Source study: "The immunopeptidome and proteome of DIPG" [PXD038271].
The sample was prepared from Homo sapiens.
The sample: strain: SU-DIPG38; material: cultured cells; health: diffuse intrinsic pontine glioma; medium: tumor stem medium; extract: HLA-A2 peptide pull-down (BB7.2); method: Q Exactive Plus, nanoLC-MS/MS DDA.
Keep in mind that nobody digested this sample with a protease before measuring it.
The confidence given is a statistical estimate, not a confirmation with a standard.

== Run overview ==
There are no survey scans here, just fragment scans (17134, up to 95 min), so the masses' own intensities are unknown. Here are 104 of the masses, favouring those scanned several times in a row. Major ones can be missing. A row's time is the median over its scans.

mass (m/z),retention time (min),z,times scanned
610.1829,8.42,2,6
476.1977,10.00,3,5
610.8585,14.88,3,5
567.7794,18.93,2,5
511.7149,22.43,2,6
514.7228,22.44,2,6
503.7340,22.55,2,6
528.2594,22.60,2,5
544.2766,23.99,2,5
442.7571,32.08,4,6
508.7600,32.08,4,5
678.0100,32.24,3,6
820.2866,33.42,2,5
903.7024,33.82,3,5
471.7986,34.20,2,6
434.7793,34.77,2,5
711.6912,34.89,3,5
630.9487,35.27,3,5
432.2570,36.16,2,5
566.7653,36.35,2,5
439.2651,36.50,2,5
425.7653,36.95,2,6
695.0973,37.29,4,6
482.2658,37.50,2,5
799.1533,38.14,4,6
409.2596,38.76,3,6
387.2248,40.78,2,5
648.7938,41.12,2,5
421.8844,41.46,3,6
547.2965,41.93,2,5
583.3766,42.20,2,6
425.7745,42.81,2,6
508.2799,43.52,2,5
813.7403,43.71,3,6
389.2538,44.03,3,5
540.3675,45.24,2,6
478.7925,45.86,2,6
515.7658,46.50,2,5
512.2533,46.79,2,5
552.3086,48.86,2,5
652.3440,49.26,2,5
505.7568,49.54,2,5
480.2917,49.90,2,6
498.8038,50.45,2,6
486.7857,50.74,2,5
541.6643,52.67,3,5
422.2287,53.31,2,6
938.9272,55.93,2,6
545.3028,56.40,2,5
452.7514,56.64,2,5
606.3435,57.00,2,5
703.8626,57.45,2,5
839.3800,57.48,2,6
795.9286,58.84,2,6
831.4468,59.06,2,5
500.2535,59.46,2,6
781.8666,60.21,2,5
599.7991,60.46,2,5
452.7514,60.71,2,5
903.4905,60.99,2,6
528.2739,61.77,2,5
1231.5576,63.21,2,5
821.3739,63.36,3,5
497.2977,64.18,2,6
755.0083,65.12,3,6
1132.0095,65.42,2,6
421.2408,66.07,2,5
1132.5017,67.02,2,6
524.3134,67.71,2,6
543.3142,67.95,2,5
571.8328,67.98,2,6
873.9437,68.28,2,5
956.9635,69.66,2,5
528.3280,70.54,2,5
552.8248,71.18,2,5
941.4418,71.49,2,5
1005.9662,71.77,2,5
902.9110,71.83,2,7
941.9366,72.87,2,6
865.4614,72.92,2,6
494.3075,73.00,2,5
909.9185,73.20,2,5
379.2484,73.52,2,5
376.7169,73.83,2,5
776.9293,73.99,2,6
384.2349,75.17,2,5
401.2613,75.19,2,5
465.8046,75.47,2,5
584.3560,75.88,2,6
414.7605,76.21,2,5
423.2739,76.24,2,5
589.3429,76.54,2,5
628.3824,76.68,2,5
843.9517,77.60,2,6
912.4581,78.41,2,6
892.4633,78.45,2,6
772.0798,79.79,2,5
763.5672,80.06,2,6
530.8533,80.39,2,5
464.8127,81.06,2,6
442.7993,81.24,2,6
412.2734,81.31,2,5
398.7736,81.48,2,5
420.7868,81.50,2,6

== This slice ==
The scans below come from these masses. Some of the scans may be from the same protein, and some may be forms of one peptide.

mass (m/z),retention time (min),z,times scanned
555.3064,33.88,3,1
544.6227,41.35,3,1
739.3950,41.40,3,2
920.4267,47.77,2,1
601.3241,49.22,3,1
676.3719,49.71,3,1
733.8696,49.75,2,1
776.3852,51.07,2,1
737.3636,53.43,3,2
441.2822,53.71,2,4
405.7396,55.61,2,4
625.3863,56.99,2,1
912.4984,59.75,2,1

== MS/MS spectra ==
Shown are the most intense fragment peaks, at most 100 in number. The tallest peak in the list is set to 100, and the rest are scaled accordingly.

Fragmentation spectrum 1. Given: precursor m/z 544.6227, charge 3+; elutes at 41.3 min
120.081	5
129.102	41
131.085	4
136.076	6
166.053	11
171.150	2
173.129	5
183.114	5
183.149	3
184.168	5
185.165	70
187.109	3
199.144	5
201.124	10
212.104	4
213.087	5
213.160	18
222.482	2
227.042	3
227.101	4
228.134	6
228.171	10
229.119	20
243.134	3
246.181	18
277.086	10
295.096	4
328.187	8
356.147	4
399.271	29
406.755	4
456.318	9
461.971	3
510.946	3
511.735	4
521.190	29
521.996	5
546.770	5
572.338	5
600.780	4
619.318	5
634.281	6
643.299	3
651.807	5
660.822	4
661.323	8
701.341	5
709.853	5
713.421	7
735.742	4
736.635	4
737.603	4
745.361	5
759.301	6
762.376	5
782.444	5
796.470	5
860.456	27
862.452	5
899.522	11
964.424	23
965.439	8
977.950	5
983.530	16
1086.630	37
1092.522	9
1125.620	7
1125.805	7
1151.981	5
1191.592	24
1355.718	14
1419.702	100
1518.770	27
Peaks accounted for: {"y1": 166.05, "y2": 295.10, "y4": 521.19, "y5": 634.28, "y6": 762.38, "y8": 964.42, "y9": 1092.52, "y9++": 546.77, "y10": 1191.59, "y11++": 660.82, "y12": 1419.70, "y13": 1518.77, "b2": 213.16, "y2-H2O": 277.09, "a2": 185.17, "internal VV-CO": 171.15, "internal VV": 199.14, "internal VE-CO": 201.12, "internal PE": 227.10, "internal VK": 228.17, "internal VE": 229.12, "internal VVE": 328.19, "internal PEE": 356.15}
Candidate sequences:
1. LVVEVKSDKLPEEM[Oxidation] - 99%

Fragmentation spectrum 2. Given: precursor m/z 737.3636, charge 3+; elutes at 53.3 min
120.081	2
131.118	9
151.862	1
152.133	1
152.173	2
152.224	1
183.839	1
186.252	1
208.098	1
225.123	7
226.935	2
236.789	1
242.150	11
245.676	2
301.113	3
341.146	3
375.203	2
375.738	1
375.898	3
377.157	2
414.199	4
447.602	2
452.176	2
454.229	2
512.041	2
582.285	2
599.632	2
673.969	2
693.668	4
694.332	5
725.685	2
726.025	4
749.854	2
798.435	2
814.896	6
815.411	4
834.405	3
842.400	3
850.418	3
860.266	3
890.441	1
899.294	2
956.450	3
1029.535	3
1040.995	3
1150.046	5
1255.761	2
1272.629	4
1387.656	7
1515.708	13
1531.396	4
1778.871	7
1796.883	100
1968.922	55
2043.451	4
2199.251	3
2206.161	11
Peaks accounted for: {"y8": 1029.54, "y11": 1272.63, "y12": 1387.66, "y12++": 694.33, "y13": 1515.71, "y14++": 814.90, "y15++": 850.42, "y16": 1796.88, "y17++": 956.45, "y18": 1968.92, "b2": 242.15, "b4": 414.20, "b6": 582.29, "y13-NH3++": 749.85, "y16-H2O": 1778.87, "y16-NH3++": 890.44, "b2-NH3": 225.12, "internal QGD": 301.11, "internal GDPA": 341.15, "Imm-F": 120.08}
Candidate sequences:
1. LQGDPALQDAGDSSRKEYFI - 90%

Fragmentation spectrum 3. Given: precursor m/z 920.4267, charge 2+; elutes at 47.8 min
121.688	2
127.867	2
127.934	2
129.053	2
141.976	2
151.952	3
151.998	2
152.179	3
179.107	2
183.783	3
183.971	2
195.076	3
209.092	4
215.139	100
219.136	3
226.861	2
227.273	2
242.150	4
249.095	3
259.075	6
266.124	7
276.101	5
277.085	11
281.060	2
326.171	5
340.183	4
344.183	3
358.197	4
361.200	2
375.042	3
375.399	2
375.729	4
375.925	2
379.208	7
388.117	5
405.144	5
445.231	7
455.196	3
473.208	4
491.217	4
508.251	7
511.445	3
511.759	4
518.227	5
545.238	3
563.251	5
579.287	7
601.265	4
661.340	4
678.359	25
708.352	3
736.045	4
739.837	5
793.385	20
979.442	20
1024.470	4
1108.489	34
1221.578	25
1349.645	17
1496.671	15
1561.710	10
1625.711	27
Peaks accounted for: {"y2": 215.14, "y3": 344.18, "y4": 491.22, "b2": 266.12, "b3": 379.21, "b4": 508.25, "b5": 579.29, "b6": 678.36, "b7": 793.39, "b9": 979.44, "b10": 1108.49, "b11": 1221.58, "b12": 1349.65, "b13": 1496.67, "b14": 1625.71, "y3-H2O": 326.17, "y4-H2O": 473.21, "y5-H2O": 601.27, "b2-NH3": 249.10, "b3-H2O": 361.20, "b13-H2O++": 739.84, "b14-CH4SO": 1561.71, "internal QI": 242.15, "internal M[Oxidation]E-H2O": 259.08, "internal QM[Oxidation]": 276.10, "internal M[Oxidation]E": 277.09, "internal QM[Oxidation]E": 405.14, "internal ELQM[Oxidation]": 518.23}
Candidate sequences:
1. HQIEAVDGEELQM[Oxidation]EPV - 99%

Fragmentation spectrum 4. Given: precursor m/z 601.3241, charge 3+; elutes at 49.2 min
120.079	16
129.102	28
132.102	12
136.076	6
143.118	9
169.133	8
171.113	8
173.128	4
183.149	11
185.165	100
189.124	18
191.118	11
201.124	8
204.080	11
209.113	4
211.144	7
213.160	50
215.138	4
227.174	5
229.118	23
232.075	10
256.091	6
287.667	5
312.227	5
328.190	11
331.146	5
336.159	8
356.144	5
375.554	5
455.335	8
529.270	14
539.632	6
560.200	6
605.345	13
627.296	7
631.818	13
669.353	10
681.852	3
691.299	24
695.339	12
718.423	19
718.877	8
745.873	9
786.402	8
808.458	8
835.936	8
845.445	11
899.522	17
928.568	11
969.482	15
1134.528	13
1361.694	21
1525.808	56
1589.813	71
Compared with scan 1, this peptide measures about 170.10 Da heavier. The peaks in common include that scan's b2. Moved by the same mass, divided by the ion's charge: scan 1's y1 to 336.16 (y3 here), y4 to 691.30 (y6 here), y8 to 1134.53 (y10 here), y9++ to 631.82 (y11++ here), y10 to 1361.69 (y12 here).
Peaks accounted for: {"y1": 132.10, "y2": 189.12, "y3": 336.16, "y6": 691.30, "y10": 1134.53, "y11++": 631.82, "y12": 1361.69, "y13++": 745.87, "y14": 1589.81, "b2": 213.16, "b3": 312.23, "b15++": 835.94, "y2-H2O": 171.11, "y6-CH4SO": 627.30, "y14-CH4SO": 1525.81, "y14-H2O++": 786.40, "a2": 185.17, "internal LP-CO": 183.15, "internal VE-CO": 201.12, "internal LP": 211.14, "internal VE": 229.12, "internal VVE": 328.19, "internal PEE": 356.14, "internal PEEM[Oxidation]G": 560.20}
Candidate sequences:
1. LVVEVKSDKLPEEM[Oxidation]GL - 99%

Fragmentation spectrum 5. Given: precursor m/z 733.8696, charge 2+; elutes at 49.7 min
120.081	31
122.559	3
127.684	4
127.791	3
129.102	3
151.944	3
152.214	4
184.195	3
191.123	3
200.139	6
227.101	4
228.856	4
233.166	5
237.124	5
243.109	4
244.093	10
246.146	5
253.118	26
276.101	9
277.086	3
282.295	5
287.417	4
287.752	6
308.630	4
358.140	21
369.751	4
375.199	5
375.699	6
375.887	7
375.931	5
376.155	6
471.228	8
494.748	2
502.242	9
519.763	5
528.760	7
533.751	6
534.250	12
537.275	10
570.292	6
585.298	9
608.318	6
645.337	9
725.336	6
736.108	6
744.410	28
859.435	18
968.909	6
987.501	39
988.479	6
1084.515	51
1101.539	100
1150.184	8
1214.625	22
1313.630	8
Peaks accounted for: {"y2": 253.12, "b2": 276.10, "b5": 645.34, "b6": 744.41, "b7": 859.44, "b8": 987.50, "b9": 1101.54, "b10": 1214.63, "b9-NH3": 1084.52, "internal QN": 243.11, "internal DQ": 244.09, "Imm-F": 120.08}
Candidate sequences:
1. M[Oxidation]QQKLVDQNIFS - 99%

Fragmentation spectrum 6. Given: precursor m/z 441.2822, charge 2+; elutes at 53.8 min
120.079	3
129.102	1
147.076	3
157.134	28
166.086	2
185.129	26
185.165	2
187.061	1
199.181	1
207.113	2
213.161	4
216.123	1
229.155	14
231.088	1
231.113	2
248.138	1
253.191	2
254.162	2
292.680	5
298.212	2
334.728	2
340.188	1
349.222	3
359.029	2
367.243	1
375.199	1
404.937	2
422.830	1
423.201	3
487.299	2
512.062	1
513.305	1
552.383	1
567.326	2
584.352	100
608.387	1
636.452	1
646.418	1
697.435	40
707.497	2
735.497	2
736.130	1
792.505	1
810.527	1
Peaks accounted for: {"y2": 147.08, "y6": 584.35, "y6++": 292.68, "y7": 697.44, "y7++": 349.22, "y8": 810.53, "b2": 185.13, "b3": 298.21, "b8": 792.51, "y6-NH3": 567.33, "a2": 157.13, "internal PLR": 367.24}
Candidate sequences:
1. ALLAPLRGA - 90%
2. IALPGRALA - 10%

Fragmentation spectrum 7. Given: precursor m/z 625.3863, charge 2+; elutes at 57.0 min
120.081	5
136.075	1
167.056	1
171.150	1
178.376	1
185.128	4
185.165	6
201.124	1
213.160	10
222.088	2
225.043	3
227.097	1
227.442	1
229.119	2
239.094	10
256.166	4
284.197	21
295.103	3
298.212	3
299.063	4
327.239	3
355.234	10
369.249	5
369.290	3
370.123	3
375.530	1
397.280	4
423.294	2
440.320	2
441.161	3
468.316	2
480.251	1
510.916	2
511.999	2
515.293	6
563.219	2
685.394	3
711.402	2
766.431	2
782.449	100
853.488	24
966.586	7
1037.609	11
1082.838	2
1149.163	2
Peaks accounted for: {"y5": 515.29, "y7": 685.39, "y8": 782.45, "y9": 853.49, "y11": 1037.61, "b2": 213.16, "b3": 284.20, "b4": 397.28, "b5": 468.32, "a2": 185.17, "a5": 440.32, "internal LA": 185.13, "internal ALA": 256.17, "internal LAL": 298.21, "internal LALA": 369.25}
Candidate sequences:
1. VLALAPGLPTARA - 99%

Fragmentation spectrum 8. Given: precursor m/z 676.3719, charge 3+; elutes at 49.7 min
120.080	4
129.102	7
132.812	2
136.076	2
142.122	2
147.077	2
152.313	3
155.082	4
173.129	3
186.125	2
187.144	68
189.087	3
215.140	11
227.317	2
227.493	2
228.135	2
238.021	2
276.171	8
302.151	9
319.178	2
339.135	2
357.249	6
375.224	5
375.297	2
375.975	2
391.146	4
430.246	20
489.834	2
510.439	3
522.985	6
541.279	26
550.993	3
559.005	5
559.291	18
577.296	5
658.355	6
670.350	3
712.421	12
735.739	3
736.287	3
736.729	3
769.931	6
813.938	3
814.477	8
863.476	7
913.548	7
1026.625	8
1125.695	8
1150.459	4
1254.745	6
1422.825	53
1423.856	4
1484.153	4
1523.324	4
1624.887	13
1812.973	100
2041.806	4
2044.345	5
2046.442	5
Peaks accounted for: {"y3": 357.25, "y7": 814.48, "y8": 913.55, "y9": 1026.63, "y10": 1125.70, "y11": 1254.75, "y13": 1422.83, "y15": 1624.89, "y16++": 863.48, "y17": 1812.97, "b2": 215.14, "y1-H2O": 129.10, "a2": 187.14, "internal ST": 189.09, "internal STSD": 391.15}
Candidate sequences:
1. TISTSDPAEVLVKNSQPIK - 99%

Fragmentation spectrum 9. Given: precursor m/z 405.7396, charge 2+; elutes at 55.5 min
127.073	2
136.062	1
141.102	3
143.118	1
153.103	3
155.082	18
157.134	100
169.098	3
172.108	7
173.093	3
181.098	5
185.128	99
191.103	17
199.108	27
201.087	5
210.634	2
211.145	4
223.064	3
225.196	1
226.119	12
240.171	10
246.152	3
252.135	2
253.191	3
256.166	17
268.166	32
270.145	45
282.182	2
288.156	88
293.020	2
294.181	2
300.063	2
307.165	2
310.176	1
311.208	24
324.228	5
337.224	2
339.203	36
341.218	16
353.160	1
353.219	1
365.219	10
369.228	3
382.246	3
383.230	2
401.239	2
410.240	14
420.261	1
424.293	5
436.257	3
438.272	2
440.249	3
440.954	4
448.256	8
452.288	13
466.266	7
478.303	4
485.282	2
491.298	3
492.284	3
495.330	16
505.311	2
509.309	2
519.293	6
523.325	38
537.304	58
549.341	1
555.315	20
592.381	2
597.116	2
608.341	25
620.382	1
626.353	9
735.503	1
Peaks accounted for: {"y2": 191.10, "y3": 288.16, "y4": 401.24, "y6": 555.32, "y7": 626.35, "b2": 185.13, "b3": 256.17, "b4": 353.22, "b5": 410.24, "b6": 523.33, "b7": 620.38, "y2-H2O": 173.09, "y3-H2O": 270.15, "y4-H2O": 383.23, "y5-H2O": 440.25, "y6-H2O": 537.30, "y7-H2O": 608.34, "b6-H2O": 505.31, "a2": 157.13, "a5": 382.25, "a6": 495.33, "a7": 592.38, "internal AP-CO": 141.10, "internal PG": 155.08, "internal AP": 169.10, "internal PT-H2O": 181.10, "internal PT": 199.11, "internal LP": 211.15, "internal APG": 226.12, "internal PGL": 268.17, "internal LAP": 282.18, "internal LAPG": 339.20, "internal PGLP": 365.22, "internal PGLPT": 466.27}
Candidate sequences:
1. ALAPGLPTA - 99%

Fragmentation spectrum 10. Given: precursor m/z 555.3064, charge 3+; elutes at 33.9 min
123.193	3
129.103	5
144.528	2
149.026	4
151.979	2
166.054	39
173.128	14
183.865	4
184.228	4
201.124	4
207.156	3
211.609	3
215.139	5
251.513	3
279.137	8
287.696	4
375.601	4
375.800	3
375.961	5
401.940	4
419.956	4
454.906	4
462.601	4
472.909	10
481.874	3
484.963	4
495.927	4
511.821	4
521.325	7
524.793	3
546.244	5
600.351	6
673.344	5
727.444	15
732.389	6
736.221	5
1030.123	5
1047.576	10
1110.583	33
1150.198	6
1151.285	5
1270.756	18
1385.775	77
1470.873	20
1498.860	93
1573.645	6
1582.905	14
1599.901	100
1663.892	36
Peaks accounted for: {"y1": 166.05, "y2": 279.14, "b2": 201.12, "b6": 727.44, "b9++": 521.33, "b12": 1270.76, "b13": 1385.78, "b14": 1498.86, "y2-CH4SO": 215.14, "a2": 173.13, "a14": 1470.87}
Candidate sequences:
1. SIERIKVSKASADLM[Oxidation] - 99%

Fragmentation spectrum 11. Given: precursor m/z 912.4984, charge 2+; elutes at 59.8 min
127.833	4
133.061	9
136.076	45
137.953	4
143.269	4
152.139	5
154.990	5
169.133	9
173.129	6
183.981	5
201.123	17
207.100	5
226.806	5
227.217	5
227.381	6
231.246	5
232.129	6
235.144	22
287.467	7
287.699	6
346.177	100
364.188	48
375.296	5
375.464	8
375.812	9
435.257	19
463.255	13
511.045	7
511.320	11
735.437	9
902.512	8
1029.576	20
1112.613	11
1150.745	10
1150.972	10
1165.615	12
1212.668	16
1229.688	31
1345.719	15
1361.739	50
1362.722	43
Peaks accounted for: {"y1": 133.06, "y2": 232.13, "y10": 1165.62, "y12": 1361.74, "b2": 201.12, "b3": 364.19, "b4": 463.26, "b3-H2O": 346.18, "a2": 173.13, "a4": 435.26, "Imm-Y": 136.08}
Candidate sequences:
1. VTYVPVTTFKNLQTVN - 90%

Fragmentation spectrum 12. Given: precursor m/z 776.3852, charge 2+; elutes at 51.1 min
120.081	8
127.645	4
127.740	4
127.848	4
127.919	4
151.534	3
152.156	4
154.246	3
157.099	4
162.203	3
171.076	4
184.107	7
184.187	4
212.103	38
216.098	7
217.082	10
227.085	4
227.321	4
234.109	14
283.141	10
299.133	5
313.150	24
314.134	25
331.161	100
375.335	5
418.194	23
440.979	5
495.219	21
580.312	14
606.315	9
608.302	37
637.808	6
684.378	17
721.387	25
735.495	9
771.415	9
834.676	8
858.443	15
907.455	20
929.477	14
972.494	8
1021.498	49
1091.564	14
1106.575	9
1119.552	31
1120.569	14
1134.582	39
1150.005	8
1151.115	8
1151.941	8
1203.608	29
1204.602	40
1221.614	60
Peaks accounted for: {"y2": 234.11, "y3": 331.16, "y4": 418.19, "b4": 495.22, "b5": 608.30, "b6": 721.39, "b8": 907.46, "b9": 1021.50, "b10": 1134.58, "b11": 1221.61, "y2-H2O": 216.10, "y2-NH3": 217.08, "y3-H2O": 313.15, "y3-NH3": 314.13, "b11-H2O": 1203.61, "a5": 580.31, "internal PN-CO": 184.11, "internal PN": 212.10, "internal SPN": 299.13, "b11-H2O M+1": 1204.60}
Candidate sequences:
1. LEDHILGENISPNT - 99%

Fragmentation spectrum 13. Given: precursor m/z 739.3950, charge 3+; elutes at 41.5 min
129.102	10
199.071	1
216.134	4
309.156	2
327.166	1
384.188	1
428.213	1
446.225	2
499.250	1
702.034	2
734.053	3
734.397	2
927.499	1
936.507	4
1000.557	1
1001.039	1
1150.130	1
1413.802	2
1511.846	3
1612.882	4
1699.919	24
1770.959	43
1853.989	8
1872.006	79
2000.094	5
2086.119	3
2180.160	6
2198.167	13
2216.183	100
Peaks accounted for: {"y13": 1511.85, "y14": 1612.88, "y15": 1699.92, "y16": 1770.96, "y17": 1872.01, "y17++": 936.51, "y18": 2000.09, "y18++": 1000.56, "b4": 446.23, "y17-H2O": 1853.99, "y17-H2O++": 927.50, "b2-H2O": 199.07, "b3-H2O": 327.17, "b4-H2O": 428.21, "b5-H2O": 499.25, "prec": 2216.18, "internal SK": 216.13}
Candidate sequences:
1. [Acetyl]-SSKTASTNNIAQARRTVQQL - 90%

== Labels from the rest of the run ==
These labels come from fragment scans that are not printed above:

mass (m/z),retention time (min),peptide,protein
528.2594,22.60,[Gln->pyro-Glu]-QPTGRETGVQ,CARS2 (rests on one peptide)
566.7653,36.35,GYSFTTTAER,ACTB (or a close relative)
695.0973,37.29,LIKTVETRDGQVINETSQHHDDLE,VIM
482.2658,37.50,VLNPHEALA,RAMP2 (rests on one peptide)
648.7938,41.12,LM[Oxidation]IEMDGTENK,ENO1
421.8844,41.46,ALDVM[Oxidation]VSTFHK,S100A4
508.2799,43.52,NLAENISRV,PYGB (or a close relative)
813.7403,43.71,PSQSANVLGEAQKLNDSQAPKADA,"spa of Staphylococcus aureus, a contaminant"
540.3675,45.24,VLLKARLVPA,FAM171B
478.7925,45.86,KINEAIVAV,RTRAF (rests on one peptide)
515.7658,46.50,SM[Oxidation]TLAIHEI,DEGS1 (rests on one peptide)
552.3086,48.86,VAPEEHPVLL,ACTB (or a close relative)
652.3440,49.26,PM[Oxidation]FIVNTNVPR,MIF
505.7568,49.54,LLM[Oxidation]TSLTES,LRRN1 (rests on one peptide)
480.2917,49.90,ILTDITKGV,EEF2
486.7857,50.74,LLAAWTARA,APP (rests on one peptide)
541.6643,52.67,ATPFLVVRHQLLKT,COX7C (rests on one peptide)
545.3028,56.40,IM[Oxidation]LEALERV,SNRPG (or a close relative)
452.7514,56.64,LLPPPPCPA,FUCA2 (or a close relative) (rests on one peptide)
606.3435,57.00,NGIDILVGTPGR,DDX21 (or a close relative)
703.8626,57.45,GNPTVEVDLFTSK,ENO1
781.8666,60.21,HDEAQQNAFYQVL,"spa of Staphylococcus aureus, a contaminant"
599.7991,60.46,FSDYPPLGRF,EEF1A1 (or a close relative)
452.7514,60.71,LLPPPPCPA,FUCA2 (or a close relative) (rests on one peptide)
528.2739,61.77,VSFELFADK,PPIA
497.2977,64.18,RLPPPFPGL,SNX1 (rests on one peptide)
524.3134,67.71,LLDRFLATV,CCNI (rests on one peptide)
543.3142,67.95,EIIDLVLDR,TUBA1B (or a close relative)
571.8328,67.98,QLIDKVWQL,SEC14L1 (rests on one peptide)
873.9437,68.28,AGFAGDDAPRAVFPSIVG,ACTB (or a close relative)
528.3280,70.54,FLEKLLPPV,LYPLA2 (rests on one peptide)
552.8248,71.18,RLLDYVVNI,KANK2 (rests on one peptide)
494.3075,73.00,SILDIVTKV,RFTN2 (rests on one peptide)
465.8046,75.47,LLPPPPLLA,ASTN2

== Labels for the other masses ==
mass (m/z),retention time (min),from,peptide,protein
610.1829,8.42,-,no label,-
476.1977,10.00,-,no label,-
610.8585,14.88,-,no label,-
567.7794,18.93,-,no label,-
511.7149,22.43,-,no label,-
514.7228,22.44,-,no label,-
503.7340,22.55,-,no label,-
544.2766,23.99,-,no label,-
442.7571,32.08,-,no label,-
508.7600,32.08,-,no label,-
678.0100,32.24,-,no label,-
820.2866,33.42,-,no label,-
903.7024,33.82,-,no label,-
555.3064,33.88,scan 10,SIERIKVSKASADLM[Oxidation],GNG12
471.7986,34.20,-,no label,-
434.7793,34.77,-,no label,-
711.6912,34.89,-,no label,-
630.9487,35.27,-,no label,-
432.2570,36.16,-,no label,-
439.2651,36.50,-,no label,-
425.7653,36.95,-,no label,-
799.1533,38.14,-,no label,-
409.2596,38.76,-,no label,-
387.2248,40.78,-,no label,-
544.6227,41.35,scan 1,LVVEVKSDKLPEEM[Oxidation],MCAM
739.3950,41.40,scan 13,[Acetyl]-SSKTASTNNIAQARRTVQQL,GNG12
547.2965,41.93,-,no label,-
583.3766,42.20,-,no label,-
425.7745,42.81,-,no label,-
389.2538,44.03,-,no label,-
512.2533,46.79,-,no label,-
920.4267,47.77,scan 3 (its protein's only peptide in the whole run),HQIEAVDGEELQM[Oxidation]EPV,RABAC1 (rests on one peptide)
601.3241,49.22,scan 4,LVVEVKSDKLPEEM[Oxidation]GL,MCAM
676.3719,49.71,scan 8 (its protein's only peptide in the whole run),TISTSDPAEVLVKNSQPIK,MTDH (rests on one peptide)
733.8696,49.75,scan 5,M[Oxidation]QQKLVDQNIFS,CTSD
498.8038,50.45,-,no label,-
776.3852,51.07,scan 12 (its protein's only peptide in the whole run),LEDHILGENISPNT,DENND4C (rests on one peptide)
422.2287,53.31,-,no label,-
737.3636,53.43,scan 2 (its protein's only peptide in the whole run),LQGDPALQDAGDSSRKEYFI,GYPC (rests on one peptide)
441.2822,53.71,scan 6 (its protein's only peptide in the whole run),ALLAPLRGA,TTLL8 (rests on one peptide)
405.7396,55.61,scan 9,ALAPGLPTA,NENF
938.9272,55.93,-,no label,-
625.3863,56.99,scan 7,VLALAPGLPTARA,NENF
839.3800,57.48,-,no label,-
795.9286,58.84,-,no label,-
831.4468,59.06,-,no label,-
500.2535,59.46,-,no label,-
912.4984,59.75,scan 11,VTYVPVTTFKNLQTVN,RPL31
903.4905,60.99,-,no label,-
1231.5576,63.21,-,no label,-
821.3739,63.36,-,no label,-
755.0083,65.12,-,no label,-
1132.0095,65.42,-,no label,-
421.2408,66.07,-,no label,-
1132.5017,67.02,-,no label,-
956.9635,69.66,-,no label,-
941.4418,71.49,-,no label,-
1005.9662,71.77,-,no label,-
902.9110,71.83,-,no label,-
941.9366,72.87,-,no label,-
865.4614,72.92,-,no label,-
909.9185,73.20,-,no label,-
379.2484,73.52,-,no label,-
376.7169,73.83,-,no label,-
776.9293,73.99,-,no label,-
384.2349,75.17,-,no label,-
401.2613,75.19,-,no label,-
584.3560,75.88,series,"probably a PEG-type polymer or detergent, one of a series with steps of C2H4O",-
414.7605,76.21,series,"probably a PEG-type polymer or detergent, one of a series with steps of C2H4O",-
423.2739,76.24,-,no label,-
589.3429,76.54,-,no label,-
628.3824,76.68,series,"probably a PEG-type polymer or detergent, one of a series with steps of C2H4O",-
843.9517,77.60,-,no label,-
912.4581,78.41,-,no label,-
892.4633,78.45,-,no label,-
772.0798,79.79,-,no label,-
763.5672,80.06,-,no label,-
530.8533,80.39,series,"probably a PEG-type polymer or detergent, one of a series with steps of C2H4O",-
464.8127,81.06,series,"probably a PEG-type polymer or detergent, one of a series with steps of C2H4O",-
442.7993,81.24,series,"probably a PEG-type polymer or detergent, one of a series with steps of C2H4O",-
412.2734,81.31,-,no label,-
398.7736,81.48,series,"probably a PEG-type polymer or detergent, one of a series with steps of C2H4O",-
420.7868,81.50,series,"probably a PEG-type polymer or detergent, one of a series with steps of C2H4O",-

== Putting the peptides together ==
- Scans 1 and 4: 2 peptides of Cell surface glycoprotein MUC18 (MCAM, P43121). These scans cover residues 608-623 of its 646 residues.
- Scans 7 and 9: 2 peptides of Neudesin (NENF, Q9UMX5). These scans cover residues 19-31 of its 172 residues.
- Scans 10 and 13: 2 peptides of Guanine nucleotide-binding protein G(I)/G(S)/G(O) subunit gamma-12 (GNG12, Q9UBI6). These scans cover residues 2-21 and 26-40 of its 72 residues.